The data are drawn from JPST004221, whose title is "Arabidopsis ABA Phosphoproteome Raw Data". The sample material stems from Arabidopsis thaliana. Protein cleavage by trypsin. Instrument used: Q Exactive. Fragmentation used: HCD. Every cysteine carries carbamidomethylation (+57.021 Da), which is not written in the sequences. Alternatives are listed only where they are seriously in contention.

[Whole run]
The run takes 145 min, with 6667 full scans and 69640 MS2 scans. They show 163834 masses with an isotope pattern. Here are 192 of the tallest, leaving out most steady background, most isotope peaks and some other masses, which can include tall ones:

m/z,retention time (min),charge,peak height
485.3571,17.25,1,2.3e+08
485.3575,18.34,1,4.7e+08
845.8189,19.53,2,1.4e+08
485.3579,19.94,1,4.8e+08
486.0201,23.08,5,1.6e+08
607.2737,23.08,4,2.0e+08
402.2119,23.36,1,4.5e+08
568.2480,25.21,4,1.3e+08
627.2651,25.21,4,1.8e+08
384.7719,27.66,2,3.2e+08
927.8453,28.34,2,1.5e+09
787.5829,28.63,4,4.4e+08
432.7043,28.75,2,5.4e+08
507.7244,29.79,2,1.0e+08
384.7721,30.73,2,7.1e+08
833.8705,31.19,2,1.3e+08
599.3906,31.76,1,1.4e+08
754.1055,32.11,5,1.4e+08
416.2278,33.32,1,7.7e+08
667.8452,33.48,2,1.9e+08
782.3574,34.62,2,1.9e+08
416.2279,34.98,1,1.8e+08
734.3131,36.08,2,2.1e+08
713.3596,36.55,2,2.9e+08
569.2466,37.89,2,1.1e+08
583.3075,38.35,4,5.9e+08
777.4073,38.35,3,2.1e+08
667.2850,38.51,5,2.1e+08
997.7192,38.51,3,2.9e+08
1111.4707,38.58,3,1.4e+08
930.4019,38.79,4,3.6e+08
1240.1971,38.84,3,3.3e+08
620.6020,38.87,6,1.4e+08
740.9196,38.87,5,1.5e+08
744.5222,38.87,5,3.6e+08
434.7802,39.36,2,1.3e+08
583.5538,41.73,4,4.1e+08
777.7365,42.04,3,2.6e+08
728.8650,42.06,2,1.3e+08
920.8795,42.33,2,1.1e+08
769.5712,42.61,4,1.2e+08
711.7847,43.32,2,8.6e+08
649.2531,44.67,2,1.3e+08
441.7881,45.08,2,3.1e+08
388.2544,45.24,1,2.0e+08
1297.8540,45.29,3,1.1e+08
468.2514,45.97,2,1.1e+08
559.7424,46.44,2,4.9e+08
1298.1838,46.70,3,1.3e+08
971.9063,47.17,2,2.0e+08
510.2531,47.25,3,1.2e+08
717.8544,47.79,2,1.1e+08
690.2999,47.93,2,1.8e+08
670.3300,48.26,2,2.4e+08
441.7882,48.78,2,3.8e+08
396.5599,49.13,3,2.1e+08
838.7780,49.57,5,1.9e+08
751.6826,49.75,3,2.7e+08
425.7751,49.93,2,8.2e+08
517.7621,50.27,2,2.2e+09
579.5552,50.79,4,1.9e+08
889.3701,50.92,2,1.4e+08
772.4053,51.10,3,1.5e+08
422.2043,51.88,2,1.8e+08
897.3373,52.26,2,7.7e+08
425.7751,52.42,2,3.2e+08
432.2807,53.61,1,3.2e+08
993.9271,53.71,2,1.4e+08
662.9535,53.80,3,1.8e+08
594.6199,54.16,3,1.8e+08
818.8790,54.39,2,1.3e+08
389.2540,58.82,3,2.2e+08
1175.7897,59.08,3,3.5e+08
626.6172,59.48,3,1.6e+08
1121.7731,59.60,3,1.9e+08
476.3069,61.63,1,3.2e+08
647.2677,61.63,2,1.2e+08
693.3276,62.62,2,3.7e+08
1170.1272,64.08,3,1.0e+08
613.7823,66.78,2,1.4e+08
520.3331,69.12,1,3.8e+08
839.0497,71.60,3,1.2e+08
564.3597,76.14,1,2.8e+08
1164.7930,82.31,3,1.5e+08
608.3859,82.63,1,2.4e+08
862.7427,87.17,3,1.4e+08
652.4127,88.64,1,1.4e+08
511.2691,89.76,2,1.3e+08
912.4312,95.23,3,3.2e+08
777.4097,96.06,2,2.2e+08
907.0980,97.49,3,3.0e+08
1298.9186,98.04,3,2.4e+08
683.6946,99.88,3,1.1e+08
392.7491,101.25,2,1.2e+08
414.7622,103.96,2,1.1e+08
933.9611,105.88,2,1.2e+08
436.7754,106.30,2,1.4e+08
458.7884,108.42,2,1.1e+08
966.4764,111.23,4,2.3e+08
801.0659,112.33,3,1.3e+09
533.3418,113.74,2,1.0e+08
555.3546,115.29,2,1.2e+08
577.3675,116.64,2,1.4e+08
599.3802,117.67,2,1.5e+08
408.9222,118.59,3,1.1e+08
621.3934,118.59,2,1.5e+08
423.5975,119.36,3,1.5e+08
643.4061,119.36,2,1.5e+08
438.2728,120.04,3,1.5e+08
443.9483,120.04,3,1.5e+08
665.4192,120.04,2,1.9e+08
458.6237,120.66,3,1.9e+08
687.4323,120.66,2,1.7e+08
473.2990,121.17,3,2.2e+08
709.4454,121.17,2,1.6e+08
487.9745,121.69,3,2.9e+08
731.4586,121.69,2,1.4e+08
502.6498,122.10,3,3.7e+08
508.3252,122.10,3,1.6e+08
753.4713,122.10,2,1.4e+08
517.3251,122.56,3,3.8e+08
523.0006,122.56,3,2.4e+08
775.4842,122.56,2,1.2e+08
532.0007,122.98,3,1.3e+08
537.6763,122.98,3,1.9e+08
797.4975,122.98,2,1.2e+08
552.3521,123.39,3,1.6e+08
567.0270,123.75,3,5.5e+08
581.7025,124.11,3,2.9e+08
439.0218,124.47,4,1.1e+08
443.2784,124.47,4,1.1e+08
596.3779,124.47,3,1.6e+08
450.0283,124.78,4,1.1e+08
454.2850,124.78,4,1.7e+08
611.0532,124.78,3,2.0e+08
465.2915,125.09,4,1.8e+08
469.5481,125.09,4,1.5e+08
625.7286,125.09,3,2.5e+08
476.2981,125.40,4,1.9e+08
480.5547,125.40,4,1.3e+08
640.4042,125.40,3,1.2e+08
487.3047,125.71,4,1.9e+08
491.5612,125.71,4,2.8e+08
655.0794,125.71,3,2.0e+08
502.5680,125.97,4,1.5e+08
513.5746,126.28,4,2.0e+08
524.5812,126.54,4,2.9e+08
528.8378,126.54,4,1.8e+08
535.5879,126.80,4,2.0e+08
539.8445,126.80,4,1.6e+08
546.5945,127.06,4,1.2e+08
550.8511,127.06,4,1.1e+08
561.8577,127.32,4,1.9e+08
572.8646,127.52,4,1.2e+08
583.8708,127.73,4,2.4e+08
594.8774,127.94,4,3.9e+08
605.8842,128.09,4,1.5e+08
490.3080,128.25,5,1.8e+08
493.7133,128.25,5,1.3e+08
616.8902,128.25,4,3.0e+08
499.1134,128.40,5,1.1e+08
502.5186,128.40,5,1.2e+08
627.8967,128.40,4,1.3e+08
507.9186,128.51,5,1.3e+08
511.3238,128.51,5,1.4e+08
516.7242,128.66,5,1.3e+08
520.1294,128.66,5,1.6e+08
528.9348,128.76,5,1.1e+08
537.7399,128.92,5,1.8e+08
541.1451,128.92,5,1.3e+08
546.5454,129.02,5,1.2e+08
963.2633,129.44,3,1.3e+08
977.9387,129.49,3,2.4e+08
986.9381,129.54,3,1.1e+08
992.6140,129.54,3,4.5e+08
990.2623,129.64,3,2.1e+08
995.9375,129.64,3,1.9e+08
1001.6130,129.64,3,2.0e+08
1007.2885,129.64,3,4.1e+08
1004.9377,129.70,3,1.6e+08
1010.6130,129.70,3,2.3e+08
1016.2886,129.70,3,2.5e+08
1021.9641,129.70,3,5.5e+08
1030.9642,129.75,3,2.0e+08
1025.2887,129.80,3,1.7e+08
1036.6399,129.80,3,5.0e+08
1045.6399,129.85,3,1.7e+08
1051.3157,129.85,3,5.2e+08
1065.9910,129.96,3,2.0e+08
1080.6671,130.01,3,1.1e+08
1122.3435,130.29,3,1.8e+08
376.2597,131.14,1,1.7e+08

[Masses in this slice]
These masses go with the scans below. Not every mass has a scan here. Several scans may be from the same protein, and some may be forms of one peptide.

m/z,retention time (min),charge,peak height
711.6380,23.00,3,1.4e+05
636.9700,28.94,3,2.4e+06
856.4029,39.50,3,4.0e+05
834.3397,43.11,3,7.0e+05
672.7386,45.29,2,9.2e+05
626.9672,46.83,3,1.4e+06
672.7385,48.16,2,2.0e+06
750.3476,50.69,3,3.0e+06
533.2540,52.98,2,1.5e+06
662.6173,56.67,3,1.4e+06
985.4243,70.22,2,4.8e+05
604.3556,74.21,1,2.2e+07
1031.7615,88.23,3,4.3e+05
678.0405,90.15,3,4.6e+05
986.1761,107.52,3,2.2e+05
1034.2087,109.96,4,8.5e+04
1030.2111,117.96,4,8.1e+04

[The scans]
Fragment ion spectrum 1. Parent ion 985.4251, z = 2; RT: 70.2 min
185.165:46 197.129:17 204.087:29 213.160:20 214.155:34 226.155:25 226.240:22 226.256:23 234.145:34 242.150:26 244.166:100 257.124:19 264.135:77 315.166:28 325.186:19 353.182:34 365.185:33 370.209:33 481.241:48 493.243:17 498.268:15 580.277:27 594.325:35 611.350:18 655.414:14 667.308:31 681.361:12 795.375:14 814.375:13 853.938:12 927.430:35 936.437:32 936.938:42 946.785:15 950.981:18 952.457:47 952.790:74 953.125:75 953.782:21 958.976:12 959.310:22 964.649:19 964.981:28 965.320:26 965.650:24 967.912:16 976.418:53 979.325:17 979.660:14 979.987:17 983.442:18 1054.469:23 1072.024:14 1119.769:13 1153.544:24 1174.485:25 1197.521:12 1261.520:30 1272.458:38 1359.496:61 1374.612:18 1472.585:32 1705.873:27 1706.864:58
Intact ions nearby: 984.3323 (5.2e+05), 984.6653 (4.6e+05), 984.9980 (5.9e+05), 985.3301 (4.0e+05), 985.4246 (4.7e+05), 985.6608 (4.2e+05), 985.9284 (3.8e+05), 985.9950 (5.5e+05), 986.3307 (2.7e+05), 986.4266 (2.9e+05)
Annotation:
ion	m/z
y(2) +SK	234.145
y(3) +M	365.185
y(4) +Q	493.243
y(5) +S	580.277
y(6) +S	667.308
y(7) +F	814.375
y(11)	1272.458
y(12) +S	1359.496
y(13) +L	1472.585
b(2) +QL	242.150
b(4) +GA	370.209
b(5) +Q	498.268
b(6) +L	611.350
y(11)-H3PO4	1174.485
y(12)-H3PO4	1261.520
y(13)-H3PO4	1374.612
b(4)-NH3	353.182
b(5)-NH3	481.241
b(6)-NH3	594.325
b(7)-NH3	681.361
a(2)	214.155
parent-H3PO4++	936.437
parent-H2O++	976.418
GAQ internal	257.124
parent-H3PO4++ M+1	936.938
Top candidate: QLGAQLSGSM[Oxidation]S[Phospho]FSSQMSK - 0.70; QLGAQLSGS[Phospho]M[Oxidation]SFSSQMSK - 0.30
Positional isomers that this scan does not fully resolve.
From: hypothetical protein (AXX17_At3g09680, A0A384LIF9)

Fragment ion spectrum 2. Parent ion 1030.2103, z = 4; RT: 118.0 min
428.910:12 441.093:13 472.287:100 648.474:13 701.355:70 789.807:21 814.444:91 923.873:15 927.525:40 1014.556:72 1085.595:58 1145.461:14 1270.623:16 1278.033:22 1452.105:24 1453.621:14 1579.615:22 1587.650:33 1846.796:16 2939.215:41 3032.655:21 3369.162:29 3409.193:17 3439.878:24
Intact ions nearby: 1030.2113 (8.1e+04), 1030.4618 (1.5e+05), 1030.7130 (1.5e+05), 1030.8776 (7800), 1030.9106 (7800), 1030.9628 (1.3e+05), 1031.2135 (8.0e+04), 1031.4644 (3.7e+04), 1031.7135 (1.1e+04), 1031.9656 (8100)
Annotation:
ion	m/z
y(4)	472.287
y(6) +ND	701.355
y(7) +L	814.444
y(8) +I	927.525
y(9) +S	1014.556
y(10) +A	1085.595
y(23)++	1270.623
b(16)++	789.807
b(31)-NH3++	1587.650
Top candidate: SSKPESASGSSTSS[Phospho]AM[Oxidation]PGLNFNAFDFSNMASILNDPSIR - 0.05; SSKPES[Phospho]ASGSSTSSAM[Oxidation]PGLNFNAFDFSNMASILNDPSIR - 0.05; SS[Phospho]KPESASGSSTSSAM[Oxidation]PGLNFNAFDFSNMASILNDPSIR - 0.05; S[Phospho]SKPESASGSSTSSAM[Oxidation]PGLNFNAFDFSNMASILNDPSIR - 0.05; another sequence or form - 0.80
Positional isomers that this scan does not fully resolve.
From: Ankyrin repeat domain-containing protein 2A (AKR2A, Q9SAR5), if the peptide is right

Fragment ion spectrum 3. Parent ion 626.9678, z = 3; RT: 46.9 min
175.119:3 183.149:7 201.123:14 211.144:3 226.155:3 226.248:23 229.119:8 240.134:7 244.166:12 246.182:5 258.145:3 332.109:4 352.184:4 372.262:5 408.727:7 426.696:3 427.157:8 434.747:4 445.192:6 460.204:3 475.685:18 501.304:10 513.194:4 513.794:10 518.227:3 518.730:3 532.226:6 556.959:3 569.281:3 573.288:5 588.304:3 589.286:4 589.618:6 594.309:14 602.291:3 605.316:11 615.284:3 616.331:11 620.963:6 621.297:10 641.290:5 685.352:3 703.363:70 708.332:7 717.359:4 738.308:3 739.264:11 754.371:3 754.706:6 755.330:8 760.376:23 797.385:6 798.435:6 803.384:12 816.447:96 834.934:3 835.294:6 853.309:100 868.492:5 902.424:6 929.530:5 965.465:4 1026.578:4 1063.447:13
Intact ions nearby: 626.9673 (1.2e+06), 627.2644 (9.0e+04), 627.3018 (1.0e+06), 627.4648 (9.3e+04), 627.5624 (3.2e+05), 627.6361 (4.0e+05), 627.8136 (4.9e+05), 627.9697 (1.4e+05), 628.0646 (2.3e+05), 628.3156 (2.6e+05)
Annotation:
ion	m/z
y(2) +PK	244.166
y(3) +K	372.262
y(4) +E	501.304
y(5) +D	616.331
y(6) +S	703.363
y(6)++	352.184
y(7) +L	816.447
y(7)++	408.727
y(8) +L	929.530
y(9) +P	1026.578
y(9)++	513.794
y(15)+++	589.286
b(6)	739.264
b(7) +N	853.309
b(7)++	427.157
b(8)++ +P	475.685
b(9) +L	1063.447
b(9)++	532.226
y(2)-H2O	226.155
y(6)-H2O	685.352
y(7)-H2O	798.435
b(5)-H3PO4	513.194
b(6)-H3PO4	641.290
b(7)-H3PO4	755.330
b(7)-H2O	835.294
b(8)-H3PO4++	426.696
b(9)-H3PO4	965.465
parent-H3PO4+++	594.309
parent-H2O+++	620.963
parent-NH3+++	621.297
PL-CO internal	183.149
LS internal	201.123
PL internal	211.144
EK-H2O internal	240.134
EK internal	258.145
SDE internal	332.109
LSDE internal	445.192
SDEK internal	460.204
y(15)+++ M+1	589.618
Top candidate: [Acetyl]-ASNS[Phospho]EKNPLLSDEKPK - 0.60; [Acetyl]-AS[Phospho]NSEKNPLLSDEKPK - 0.40
Positional isomers that this scan does not fully resolve.
From: Ankyrin repeat domain-containing protein 2A (AKR2A, Q9SAR5)

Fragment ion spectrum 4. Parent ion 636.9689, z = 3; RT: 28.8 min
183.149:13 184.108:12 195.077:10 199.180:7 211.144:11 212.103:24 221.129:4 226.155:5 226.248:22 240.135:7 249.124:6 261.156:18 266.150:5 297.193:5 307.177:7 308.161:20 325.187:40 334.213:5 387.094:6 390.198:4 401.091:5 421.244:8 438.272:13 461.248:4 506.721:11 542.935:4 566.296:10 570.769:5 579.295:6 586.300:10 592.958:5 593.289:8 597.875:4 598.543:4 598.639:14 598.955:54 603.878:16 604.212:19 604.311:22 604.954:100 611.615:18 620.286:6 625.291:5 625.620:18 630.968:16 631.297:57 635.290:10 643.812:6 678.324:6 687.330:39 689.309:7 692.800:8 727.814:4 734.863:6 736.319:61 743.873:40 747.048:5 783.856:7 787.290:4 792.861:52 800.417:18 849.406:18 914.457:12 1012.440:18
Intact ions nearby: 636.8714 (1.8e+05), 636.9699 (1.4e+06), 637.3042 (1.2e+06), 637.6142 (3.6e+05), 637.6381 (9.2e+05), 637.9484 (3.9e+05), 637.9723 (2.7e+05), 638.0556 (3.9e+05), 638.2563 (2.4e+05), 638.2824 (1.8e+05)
Annotation:
ion	m/z
y(2) +NK	261.156
y(3) +E	390.198
y(5) +TE	620.286
y(6) +S[Phospho]	787.290
y(8) +PK	1012.440
y(8)++	506.721
y(9)++ +K	570.769
y(10)++ +E	635.290
y(11)++ +D	692.800
y(12)++ +S	736.319
y(13)++ +L	792.861
y(14)++ +L	849.406
y(15)+++ +P	598.955
b(2) +NP	212.103
b(3) +L	325.187
b(4) +L	438.272
y(6)-H3PO4	689.309
y(8)-H3PO4	914.457
y(10)-H3PO4++	586.300
y(11)-H3PO4++	643.812
y(13)-H3PO4++	743.873
y(13)-H2O++	783.856
y(14)-H3PO4++	800.417
b(2)-NH3	195.077
b(3)-H2O	307.177
b(3)-NH3	308.161
b(4)-NH3	421.244
a(2)	184.108
a(3)	297.193
parent-H3PO4+++	604.311
parent-H2O+++	630.968
parent-NH3+++	631.297
PL-CO internal	183.149
PL internal	211.144
KP internal	226.155
Top candidate: NPLLSDEKPKS[Phospho]TEENK - 0.90; NPLLSDEKPKST[Phospho]EENK - 0.05
Positional isomers that this scan does not fully resolve.
From: Ankyrin repeat domain-containing protein 2A (AKR2A, Q9SAR5)

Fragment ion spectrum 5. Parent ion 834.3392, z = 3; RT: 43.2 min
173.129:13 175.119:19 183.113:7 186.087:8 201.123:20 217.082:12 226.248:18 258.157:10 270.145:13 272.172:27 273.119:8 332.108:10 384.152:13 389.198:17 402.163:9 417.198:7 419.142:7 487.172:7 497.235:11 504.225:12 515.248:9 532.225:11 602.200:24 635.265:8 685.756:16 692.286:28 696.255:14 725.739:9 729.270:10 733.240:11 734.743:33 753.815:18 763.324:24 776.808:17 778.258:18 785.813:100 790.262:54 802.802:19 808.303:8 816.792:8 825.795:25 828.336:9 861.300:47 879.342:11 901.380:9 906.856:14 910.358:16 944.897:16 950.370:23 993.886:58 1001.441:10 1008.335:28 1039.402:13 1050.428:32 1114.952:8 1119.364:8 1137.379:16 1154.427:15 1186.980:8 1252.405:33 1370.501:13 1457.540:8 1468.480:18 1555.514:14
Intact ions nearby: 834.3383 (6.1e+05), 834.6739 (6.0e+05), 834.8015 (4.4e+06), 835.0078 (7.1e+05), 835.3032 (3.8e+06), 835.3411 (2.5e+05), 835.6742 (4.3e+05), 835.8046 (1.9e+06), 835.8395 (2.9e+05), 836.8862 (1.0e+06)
Annotation:
ion	m/z
y(1) +R	175.119
y(2) +P	272.172
y(5) +PCS[Phospho]	696.255
y(15)++	906.856
y(16)++ +S	950.370
y(17)++ +S	993.886
y(18)++ +L	1050.428
y(19)++ +E	1114.952
y(21)++ +GS	1186.980
b(3) +GAG	186.087
b(4) +S	273.119
b(5) +E	402.163
b(6) +L	515.248
y(16)-H3PO4++	901.380
y(17)-H3PO4++	944.897
y(18)-H3PO4++	1001.441
b(5)-H2O	384.152
b(6)-H2O	497.235
parent-H2O+++	828.336
SELS internal	417.198
Top candidate: GAGSELSSSEAEAYHSNQPCS[Phospho]PR - 0.85; another sequence or form - 0.15
From: Uncharacterized protein (C24_LOCUS16202, A0A5S9XMF4)

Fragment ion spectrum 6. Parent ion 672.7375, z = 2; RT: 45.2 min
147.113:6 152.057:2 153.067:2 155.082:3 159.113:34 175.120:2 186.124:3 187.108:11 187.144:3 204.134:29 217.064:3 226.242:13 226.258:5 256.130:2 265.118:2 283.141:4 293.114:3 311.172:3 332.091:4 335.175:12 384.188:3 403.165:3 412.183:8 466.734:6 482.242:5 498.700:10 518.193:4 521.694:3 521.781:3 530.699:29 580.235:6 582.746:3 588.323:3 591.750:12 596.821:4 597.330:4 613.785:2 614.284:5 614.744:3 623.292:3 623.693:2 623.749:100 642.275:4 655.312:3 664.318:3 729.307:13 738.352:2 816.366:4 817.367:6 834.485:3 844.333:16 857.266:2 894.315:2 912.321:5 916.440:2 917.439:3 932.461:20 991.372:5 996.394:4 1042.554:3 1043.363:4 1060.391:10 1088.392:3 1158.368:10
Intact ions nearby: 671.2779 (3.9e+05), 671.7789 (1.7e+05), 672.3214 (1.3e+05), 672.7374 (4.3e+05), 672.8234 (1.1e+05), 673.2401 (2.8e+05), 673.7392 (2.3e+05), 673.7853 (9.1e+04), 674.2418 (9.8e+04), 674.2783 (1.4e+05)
Annotation:
ion	m/z
y(1) +K	147.113
y(2) +G	204.134
y(3) +M	335.175
y(4) +F	482.242
y(5) +C	642.275
y(6) +S	729.307
y(7) +D	844.333
y(8) +M[Oxidation]	991.372
y(9) +S[Phospho]	1158.368
b(2) +SV	187.108
y(2)-H2O	186.124
y(9)-H3PO4	1060.391
y(9)-H3PO4++	530.699
y(10)-H3PO4++	580.235
b(3)-H3PO4	256.130
b(4)-H3PO4	403.165
b(5)-H3PO4	518.193
b(8)-H3PO4	912.321
b(9)-H3PO4	1043.363
a(2)	159.113
parent-H3PO4++	623.749
Top candidate: SVS[Phospho]M[Oxidation]DSCFMGK - 0.99
From: bZIP transcription factor 30 (BZIP30, Q9SIG8)

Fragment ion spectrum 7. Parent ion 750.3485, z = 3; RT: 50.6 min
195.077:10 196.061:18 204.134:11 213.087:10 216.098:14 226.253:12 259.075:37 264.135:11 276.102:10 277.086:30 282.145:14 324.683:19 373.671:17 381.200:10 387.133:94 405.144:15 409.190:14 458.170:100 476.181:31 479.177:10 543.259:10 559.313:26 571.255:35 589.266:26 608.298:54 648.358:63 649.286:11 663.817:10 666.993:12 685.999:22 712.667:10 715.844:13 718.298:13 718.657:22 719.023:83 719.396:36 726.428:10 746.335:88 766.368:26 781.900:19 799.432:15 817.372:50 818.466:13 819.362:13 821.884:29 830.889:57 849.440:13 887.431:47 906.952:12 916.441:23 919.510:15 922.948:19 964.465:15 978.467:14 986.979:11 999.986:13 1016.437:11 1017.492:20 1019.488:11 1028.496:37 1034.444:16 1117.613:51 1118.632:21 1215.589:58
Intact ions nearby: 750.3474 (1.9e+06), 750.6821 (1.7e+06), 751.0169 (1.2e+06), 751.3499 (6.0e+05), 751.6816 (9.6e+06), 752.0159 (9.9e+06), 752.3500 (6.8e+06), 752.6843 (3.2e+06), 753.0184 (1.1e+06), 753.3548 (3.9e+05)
Annotation:
ion	m/z
y(3) +HS[Phospho]R	479.177
y(5) +AV	649.286
y(6) +P	746.335
y(6)++	373.671
y(7) +A	817.372
y(7)++	409.190
y(8) +V	916.441
y(9) +T	1017.492
y(11) +PT	1215.589
y(11)++	608.298
y(13)++ +SQ	715.844
y(14)++ +T	766.368
y(15)++ +E	830.889
y(16)++ +I	887.431
y(17)++ +A	922.948
y(18)++ +Q	986.979
b(2) +EM[Oxidation]	277.086
b(3) +Q	405.144
b(4) +A	476.181
b(5) +I	589.266
b(7) +ET	819.362
b(9) +SQ	1034.444
y(3)-H3PO4	381.200
y(6)-H3PO4	648.358
y(6)-H3PO4++	324.683
y(7)-H3PO4	719.396
y(8)-H3PO4	818.466
y(9)-H3PO4	919.510
y(11)-H3PO4	1117.613
y(11)-H3PO4++	559.313
y(12)-NH3++	663.817
y(15)-H3PO4++	781.900
y(15)-H2O++	821.884
y(18)-NH3++	978.467
b(2)-CH4SO	213.087
b(2)-H2O	259.075
b(3)-H2O	387.133
b(4)-H2O	458.170
b(5)-H2O	571.255
b(9)-H2O	1016.437
SQ internal	216.098
M[Oxidation]Q internal	276.102
Top candidate: EM[Oxidation]QAIETSQPTTVAPAVHS[Phospho]R - 0.99
From: hypothetical protein (AXX17_At3g09680, A0A384LIF9)

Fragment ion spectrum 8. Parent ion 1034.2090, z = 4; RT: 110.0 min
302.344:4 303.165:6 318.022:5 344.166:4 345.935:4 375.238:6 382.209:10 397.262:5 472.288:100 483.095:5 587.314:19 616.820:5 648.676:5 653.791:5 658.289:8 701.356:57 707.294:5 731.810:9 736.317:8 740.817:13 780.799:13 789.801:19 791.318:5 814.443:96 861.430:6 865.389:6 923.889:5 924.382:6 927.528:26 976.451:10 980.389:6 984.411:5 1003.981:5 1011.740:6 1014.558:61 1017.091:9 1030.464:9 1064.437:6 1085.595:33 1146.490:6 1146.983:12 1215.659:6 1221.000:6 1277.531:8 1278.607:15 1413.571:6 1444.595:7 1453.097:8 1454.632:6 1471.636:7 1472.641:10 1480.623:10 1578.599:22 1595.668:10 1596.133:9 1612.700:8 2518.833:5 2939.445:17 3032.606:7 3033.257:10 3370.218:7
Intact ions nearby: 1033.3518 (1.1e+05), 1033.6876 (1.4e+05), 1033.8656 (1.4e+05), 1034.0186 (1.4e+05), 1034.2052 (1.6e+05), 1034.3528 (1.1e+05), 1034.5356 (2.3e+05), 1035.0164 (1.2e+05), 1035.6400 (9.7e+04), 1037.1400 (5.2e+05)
Annotation:
ion	m/z
y(3) +SIR	375.238
y(4) +P	472.288
y(5) +D	587.314
y(6) +N	701.356
y(7) +L	814.443
y(8) +I	927.528
y(9) +S	1014.558
y(10) +A	1085.595
y(11)++ +M[Oxidation]	616.820
y(23)++	1278.607
b(3) +SSK	303.165
b(7)++	344.166
b(16)	1578.599
b(16)++	789.801
b(20)++	980.389
b(23)++ +FNA	1146.490
b(25)++ +FD	1277.531
b(4)-H2O	382.209
b(15)-H2O	1413.571
b(16)-H3PO4	1480.623
b(16)-H3PO4++	740.817
b(16)-H2O++	780.799
b(23)++ M+1	1146.983
Top candidate: SSKPESAS[Phospho]GSSTSSAM[Oxidation]PGLNFNAFDFSNM[Oxidation]ASILNDPSIR - 0.20; SSKPESASGS[Phospho]STSSAM[Oxidation]PGLNFNAFDFSNM[Oxidation]ASILNDPSIR - 0.15; SSKPESASGSS[Phospho]TSSAM[Oxidation]PGLNFNAFDFSNM[Oxidation]ASILNDPSIR - 0.10; SSKPESASGSSTS[Phospho]SAM[Oxidation]PGLNFNAFDFSNM[Oxidation]ASILNDPSIR - 0.10; another sequence or form - 0.45
Positional isomers that this scan does not fully resolve.
From: Ankyrin repeat domain-containing protein 2A (AKR2A, Q9SAR5), if the peptide is right

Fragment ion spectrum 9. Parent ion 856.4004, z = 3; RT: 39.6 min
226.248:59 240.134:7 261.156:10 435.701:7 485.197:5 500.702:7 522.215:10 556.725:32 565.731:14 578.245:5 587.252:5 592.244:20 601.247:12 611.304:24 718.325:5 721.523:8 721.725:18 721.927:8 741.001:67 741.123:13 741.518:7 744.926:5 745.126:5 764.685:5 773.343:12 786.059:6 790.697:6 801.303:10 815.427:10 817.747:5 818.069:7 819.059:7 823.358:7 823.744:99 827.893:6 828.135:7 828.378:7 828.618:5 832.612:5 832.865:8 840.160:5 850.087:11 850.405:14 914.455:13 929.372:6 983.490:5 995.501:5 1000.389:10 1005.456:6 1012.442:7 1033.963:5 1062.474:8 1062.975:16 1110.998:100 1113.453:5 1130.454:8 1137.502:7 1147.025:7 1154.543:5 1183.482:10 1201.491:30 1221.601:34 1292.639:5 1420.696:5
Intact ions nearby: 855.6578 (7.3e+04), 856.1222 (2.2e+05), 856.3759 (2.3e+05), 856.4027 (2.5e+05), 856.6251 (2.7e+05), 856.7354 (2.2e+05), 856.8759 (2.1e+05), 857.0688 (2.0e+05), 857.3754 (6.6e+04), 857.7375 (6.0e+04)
Annotation:
ion	m/z
y(2) +NK	261.156
y(8)	1012.442
b(7)	773.343
b(8)++ +P	435.701
b(9) +L	983.490
y(8)-H3PO4	914.455
parent-H3PO4+++	823.744
parent-H2O+++	850.405
Top candidate: [Acetyl]-ASNSEKNPLLSDEKPKS[Phospho]TEENK - 0.40; [Acetyl]-ASNSEKNPLLSDEKPKST[Phospho]EENK - 0.15; another sequence or form - 0.45
Positional isomers that this scan does not fully resolve.
From: Ankyrin repeat domain-containing protein 2A (AKR2A, Q9SAR5), if the peptide is right
Looks chimeric with: IGEHM[Oxidation]SGGSGGGSAPGGGSEGGSDQAPEAEYEEVKK, 4+, precursor 856.12. Ions: y(8) 995.501, b(13) 1130.454, b(14) 1201.491, y(10) 1221.601, y(11) 1292.639, y(12) 1420.696

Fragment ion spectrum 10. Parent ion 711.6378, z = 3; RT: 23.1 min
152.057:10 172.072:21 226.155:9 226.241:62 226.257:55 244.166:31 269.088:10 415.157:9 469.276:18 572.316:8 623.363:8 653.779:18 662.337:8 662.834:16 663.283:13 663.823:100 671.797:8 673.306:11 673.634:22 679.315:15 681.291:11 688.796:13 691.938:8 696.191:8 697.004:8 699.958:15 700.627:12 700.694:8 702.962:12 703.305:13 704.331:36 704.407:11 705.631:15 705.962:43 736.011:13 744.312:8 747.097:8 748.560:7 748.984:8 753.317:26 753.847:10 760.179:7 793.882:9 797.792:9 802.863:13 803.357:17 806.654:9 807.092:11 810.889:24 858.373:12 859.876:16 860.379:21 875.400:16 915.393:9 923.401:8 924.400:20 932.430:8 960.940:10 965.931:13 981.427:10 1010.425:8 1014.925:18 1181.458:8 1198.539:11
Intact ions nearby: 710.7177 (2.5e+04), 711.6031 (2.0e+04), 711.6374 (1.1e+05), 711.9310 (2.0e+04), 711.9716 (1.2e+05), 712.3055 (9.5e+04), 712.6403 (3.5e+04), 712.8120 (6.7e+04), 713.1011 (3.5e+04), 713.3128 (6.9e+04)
Annotation:
ion	m/z
y(12)++	688.796
y(13)++ +E	753.317
y(14)++ +V	802.863
y(15)++ +N	859.876
y(16)++ +E	924.400
y(17)++ +N	981.427
b(2) +NG	172.072
b(4) +NE	415.157
y(13)-H3PO4++	704.331
y(13)-H2O++	744.312
y(15)-H3PO4++	810.889
y(16)-H3PO4++	875.400
y(16)-H2O++	915.393
y(17)-H3PO4++	932.430
y(18)-H3PO4++	960.940
b(3)-NH3	269.088
parent-H2O+++	705.631
parent-NH3+++	705.962
y(15)++ M+1	860.379
Top candidate: NGNENVEEMES[Phospho]SRGSGTKK - 0.25; NGNENVEEMESS[Phospho]RGSGTKK - 0.20; NGNENVEEMESSRGS[Phospho]GTKK - 0.20; NGNENVEEMESSRGSGT[Phospho]KK - 0.20
Positional isomers that this scan does not fully resolve.
From: bZIP transcription factor 30 (BZIP30, Q9SIG8)

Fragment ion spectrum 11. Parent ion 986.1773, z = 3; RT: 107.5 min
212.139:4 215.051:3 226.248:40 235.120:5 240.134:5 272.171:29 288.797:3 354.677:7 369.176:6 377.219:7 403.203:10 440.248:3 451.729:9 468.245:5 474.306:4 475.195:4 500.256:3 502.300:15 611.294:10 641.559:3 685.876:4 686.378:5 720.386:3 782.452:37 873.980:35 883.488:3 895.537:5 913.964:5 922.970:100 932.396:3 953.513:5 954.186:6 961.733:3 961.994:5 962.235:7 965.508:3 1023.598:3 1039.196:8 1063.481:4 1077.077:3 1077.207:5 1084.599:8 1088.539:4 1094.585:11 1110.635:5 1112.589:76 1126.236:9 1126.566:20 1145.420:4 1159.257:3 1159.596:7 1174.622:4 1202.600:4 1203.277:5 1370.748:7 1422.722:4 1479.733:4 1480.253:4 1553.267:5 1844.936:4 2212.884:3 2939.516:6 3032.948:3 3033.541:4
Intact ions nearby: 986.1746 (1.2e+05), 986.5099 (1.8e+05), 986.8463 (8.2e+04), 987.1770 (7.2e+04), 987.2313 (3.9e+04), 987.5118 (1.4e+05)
Annotation:
ion	m/z
y(2) +PR	272.171
y(7)	782.452
y(8) +I	895.537
y(9) +Q	1023.598
y(10) +S	1110.635
y(12) +PY	1370.748
y(12)++	685.876
y(16)	1844.936
y(16)++	922.970
b(2) +HP	235.120
b(6)	611.294
b(7)++ +P	354.677
b(8)++ +P	403.203
b(9)++ +P	451.729
b(10)++ +P	500.256
b(11) +I	1112.589
y(13)-H3PO4++	720.386
y(16)-H3PO4++	873.980
y(16)-H2O++	913.964
b(11)-H2O	1094.585
a(11)	1084.599
parent-H3PO4+++	953.513
TLQP internal	440.248
PPIS[Phospho] internal	475.195
PPPPI internal	502.300
y(12)++ M+1	686.378
Top candidate: HPFTGAPPPPIPPIS[Phospho]PYSQIPATLQPR - 0.99
From: bZIP transcription factor 30 (BZIP30, Q9SIG8)

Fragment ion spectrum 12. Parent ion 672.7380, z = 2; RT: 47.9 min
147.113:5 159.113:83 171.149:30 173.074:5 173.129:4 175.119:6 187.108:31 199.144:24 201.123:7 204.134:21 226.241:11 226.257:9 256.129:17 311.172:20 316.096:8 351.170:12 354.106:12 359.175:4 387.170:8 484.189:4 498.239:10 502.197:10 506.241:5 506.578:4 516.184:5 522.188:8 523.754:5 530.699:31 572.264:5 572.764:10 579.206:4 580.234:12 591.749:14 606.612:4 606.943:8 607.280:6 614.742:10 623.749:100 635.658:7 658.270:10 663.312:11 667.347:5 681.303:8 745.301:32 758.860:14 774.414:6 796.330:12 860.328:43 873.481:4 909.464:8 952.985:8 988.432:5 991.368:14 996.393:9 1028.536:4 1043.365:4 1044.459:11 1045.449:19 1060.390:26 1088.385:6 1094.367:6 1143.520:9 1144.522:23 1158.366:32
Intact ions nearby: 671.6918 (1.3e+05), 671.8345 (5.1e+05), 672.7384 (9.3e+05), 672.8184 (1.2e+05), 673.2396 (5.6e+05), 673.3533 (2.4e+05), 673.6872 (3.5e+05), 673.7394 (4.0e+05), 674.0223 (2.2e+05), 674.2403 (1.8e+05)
The same precursor as scan 6, but 3 min later. A modification may sit on another residue here, which would move the fragments between the two sites. Recurring here: that scan's b(2), y(1), y(2), y(8) and y(9).
Annotation:
ion	m/z
y(1) +K	147.113
y(2) +G	204.134
y(3) +M[Oxidation]	351.170
y(4) +F	498.239
y(5) +C	658.270
y(6) +S	745.301
y(7) +D	860.328
y(8) +M	991.368
y(9) +S[Phospho]	1158.366
b(2) +SV	187.108
b(3) +S[Phospho]	354.106
y(6)-CH4SO	681.303
y(7)-CH4SO	796.330
y(9)-H3PO4	1060.390
y(9)-CH4SO	1094.367
y(9)-H3PO4++	530.699
y(10)-H3PO4++	580.234
b(3)-H3PO4	256.129
b(4)-H3PO4	387.170
b(5)-H3PO4	502.197
b(9)-H3PO4	1043.365
a(2)	159.113
parent-H3PO4++	623.749
Top candidate: SVS[Phospho]MDSCFM[Oxidation]GK - 0.99
From: bZIP transcription factor 30 (BZIP30, Q9SIG8)

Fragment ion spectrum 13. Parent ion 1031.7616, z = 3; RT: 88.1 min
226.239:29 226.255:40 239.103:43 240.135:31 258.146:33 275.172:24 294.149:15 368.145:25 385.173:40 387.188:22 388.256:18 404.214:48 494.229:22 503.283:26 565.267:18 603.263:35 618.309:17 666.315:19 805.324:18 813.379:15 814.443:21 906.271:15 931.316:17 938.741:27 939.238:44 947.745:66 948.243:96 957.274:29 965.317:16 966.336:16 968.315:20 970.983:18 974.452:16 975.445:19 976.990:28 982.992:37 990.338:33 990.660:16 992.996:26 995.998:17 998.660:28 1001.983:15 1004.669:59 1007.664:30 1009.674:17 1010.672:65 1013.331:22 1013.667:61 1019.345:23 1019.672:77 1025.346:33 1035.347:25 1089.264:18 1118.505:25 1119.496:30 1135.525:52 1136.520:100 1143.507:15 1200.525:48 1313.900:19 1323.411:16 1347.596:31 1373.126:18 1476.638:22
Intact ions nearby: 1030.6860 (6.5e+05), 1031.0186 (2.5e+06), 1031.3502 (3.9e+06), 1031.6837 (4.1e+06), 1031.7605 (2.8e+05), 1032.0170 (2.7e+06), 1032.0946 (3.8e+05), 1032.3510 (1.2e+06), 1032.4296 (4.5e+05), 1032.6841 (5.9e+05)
Annotation:
ion	m/z
y(2) +M[Oxidation]K	294.149
y(4) +AE	494.229
y(5) +A	565.267
y(6) +T	666.315
y(7) +F	813.379
y(10) +NSE	1143.507
y(11) +G	1200.525
y(12) +F	1347.596
y(13) +E	1476.638
y(4)-NH3++	239.103
y(11)-CH4SO	1136.520
Top candidate: VSPTNSGEGNSSAY[Phospho]SVEFGNSEFTAAEM[Oxidation]K - 0.30; VS[Phospho]PTNSGEGNSSAYSVEFGNSEFTAAEM[Oxidation]K - 0.25; VSPTNS[Phospho]GEGNSSAYSVEFGNSEFTAAEM[Oxidation]K - 0.10; VSPTNSGEGNSSAYS[Phospho]VEFGNSEFTAAEM[Oxidation]K - 0.10; another sequence or form - 0.25
Positional isomers that this scan does not fully resolve.
From: bZIP transcription factor 30 (BZIP30, Q9SIG8), if the peptide is right

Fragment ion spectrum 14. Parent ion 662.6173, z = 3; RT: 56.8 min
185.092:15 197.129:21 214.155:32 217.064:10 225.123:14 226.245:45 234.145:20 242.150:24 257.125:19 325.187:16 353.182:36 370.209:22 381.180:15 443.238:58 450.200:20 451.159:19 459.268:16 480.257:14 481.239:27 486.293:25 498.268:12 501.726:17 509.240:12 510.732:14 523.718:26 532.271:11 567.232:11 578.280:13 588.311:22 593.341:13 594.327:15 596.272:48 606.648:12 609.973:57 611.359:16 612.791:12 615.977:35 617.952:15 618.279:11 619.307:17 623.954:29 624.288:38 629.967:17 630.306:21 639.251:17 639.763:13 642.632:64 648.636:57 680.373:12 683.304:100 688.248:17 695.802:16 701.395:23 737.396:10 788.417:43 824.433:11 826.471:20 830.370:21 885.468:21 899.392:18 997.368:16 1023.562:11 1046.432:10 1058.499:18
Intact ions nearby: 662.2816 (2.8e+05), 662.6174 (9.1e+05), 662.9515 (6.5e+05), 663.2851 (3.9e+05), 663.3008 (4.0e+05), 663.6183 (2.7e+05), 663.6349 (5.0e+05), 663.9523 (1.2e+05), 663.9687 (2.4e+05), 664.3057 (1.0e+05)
Annotation:
ion	m/z
y(2) +SK	234.145
y(3) +M[Oxidation]	381.180
y(4) +Q	509.240
y(5) +S	596.272
y(6) +S	683.304
y(7) +F	830.370
y(8) +S[Phospho]	997.368
y(12)++	688.248
b(2) +QL	242.150
b(4) +GA	370.209
b(5) +Q	498.268
y(5)-CH4SO	532.271
y(6)-CH4SO	619.307
y(8)-H3PO4	899.392
y(8)-H3PO4++	450.200
y(9)-H3PO4	1046.432
y(9)-H3PO4++	523.718
y(10)-H3PO4++	567.232
y(13)-H3PO4++	695.802
b(2)-NH3	225.123
b(4)-NH3	353.182
b(5)-H2O	480.257
b(5)-NH3	481.239
b(6)-H2O	593.341
b(6)-NH3	594.327
b(7)-H2O	680.373
b(8)-H2O	737.396
b(9)-H2O	824.433
b(11)-H3PO4	1058.499
a(2)	214.155
GAQ internal	257.125
Top candidate: QLGAQLSGSM[Oxidation]S[Phospho]FSSQM[Oxidation]SK - 0.99
From: hypothetical protein (AXX17_At3g09680, A0A384LIF9)

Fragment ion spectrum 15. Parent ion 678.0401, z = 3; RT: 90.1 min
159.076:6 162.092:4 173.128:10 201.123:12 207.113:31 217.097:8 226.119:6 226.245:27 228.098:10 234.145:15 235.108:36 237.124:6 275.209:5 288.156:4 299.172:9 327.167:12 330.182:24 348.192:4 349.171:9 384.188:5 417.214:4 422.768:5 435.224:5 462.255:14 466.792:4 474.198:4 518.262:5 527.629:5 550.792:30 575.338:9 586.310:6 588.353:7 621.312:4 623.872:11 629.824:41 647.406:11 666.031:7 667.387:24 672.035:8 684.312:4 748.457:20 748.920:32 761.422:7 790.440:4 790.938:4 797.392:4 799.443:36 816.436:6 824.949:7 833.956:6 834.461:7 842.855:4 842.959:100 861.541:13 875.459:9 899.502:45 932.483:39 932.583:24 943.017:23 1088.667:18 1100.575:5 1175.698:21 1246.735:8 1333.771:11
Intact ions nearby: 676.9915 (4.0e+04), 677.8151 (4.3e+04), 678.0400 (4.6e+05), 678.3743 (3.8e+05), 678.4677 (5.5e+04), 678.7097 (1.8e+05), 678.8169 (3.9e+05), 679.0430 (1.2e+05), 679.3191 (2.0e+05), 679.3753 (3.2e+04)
Annotation:
ion	m/z
y(2) +KK	275.209
y(6)	647.406
y(7) +T	748.457
y(8) +L	861.541
y(9) +A	932.583
y(9)++	466.792
y(11) +GV	1088.667
y(12) +S	1175.698
y(12)++	588.353
y(13) +A	1246.735
y(13)++	623.872
y(14) +S	1333.771
y(14)++	667.387
y(15)++ +Y	748.920
y(16)++ +T	799.443
y(17)++ +S	842.959
y(18)++ +I	899.502
y(19)++ +S	943.017
b(2) +FS	235.108
b(3) +I	348.192
b(4) +S	435.224
y(16)-H2O++	790.440
y(16)-NH3++	790.938
y(17)-H2O++	833.956
b(2)-H2O	217.097
b(3)-H2O	330.182
b(4)-H2O	417.214
b(5)-H2O	518.262
a(2)	207.113
parent-H2O+++	672.035
SA internal	159.076
SI-CO internal	173.128
SI internal	201.123
SIS internal	288.156
y(17)-H2O++ M+1	834.461
Top candidate: FSISTYSASGVALTSTALKK - 0.99
From: Mitochondrial outer membrane protein porin 2 (VDAC2, Q9FJX3)

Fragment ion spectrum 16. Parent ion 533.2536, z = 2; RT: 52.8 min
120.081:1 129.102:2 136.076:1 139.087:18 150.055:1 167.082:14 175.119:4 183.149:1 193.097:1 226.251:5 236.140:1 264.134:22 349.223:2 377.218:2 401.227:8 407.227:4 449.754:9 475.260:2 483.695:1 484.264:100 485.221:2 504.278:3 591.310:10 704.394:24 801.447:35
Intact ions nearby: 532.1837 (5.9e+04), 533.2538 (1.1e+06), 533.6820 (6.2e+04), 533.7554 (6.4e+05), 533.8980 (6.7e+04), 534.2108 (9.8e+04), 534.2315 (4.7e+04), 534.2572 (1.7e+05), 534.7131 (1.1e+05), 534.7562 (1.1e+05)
Annotation:
ion	m/z
y(1) +R	175.119
y(4) +SLE	504.278
y(5) +S	591.310
y(6) +L	704.394
y(7) +P	801.447
y(7)++	401.227
y(8)++ +P	449.754
b(2)-H3PO4	167.082
b(3)-H3PO4	264.134
b(4)-H3PO4	377.218
parent-H3PO4++	484.264
Top candidate: S[Phospho]PPLSSLER - 0.99
From: bZIP transcription factor 30 (BZIP30, Q9SIG8)

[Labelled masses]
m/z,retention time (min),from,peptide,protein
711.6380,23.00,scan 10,NGNENVEEMES[Phospho]SRGSGTKK (site uncertain),BZIP30
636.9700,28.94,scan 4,NPLLSDEKPKS[Phospho]TEENK (site uncertain),AKR2A
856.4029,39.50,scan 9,[Acetyl]-ASNSEKNPLLSDEKPKS[Phospho]TEENK (only a guess),"AKR2A, if the peptide is right"
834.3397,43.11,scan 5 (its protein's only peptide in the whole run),GAGSELSSSEAEAYHSNQPCS[Phospho]PR,Uncharacterized protein (A0A5S9XMF4) (rests on one peptide)
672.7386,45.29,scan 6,SVS[Phospho]M[Oxidation]DSCFMGK,BZIP30
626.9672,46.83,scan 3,[Acetyl]-ASNS[Phospho]EKNPLLSDEKPK (site uncertain),AKR2A
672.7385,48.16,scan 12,SVS[Phospho]MDSCFM[Oxidation]GK,BZIP30
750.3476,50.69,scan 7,EM[Oxidation]QAIETSQPTTVAPAVHS[Phospho]R,hypothetical protein (A0A384LIF9)
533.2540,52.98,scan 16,S[Phospho]PPLSSLER,BZIP30
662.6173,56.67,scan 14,QLGAQLSGSM[Oxidation]S[Phospho]FSSQM[Oxidation]SK,hypothetical protein (A0A384LIF9)
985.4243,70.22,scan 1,QLGAQLSGSM[Oxidation]S[Phospho]FSSQMSK (site uncertain),hypothetical protein (A0A384LIF9)
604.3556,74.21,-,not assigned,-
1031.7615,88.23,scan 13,VSPTNSGEGNSSAY[Phospho]SVEFGNSEFTAAEM[Oxidation]K (only a guess),"BZIP30, if the peptide is right"
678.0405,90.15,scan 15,FSISTYSASGVALTSTALKK,VDAC2
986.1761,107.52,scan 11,HPFTGAPPPPIPPIS[Phospho]PYSQIPATLQPR,BZIP30
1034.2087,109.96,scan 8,SSKPESAS[Phospho]GSSTSSAM[Oxidation]PGLNFNAFDFSNM[Oxidation]ASILNDPSIR (only a guess),"AKR2A, if the peptide is right"
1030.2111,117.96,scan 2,SSKPESASGSSTSS[Phospho]AM[Oxidation]PGLNFNAFDFSNMASILNDPSIR (only a guess),"AKR2A, if the peptide is right"

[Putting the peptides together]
- Scans 1, 7 and 14: 2 peptides of hypothetical protein (AXX17_At3g09680, A0A384LIF9). These scans cover residues 3-40 of its 178 residues.
- Scans 3 and 4: 2 peptides of Ankyrin repeat domain-containing protein 2A (AKR2A, Q9SAR5). These scans cover residues 2-23 of its 342 residues. Scans 2, 8 and 9 may belong here too.
- Scans 6, 10, 11, 12 and 16: 4 peptides of bZIP transcription factor 30 (BZIP30, Q9SIG8). These scans cover residues 47-73, 165-173, 233-251 and 298-308 of its 519 residues. Scan 13 may belong here too.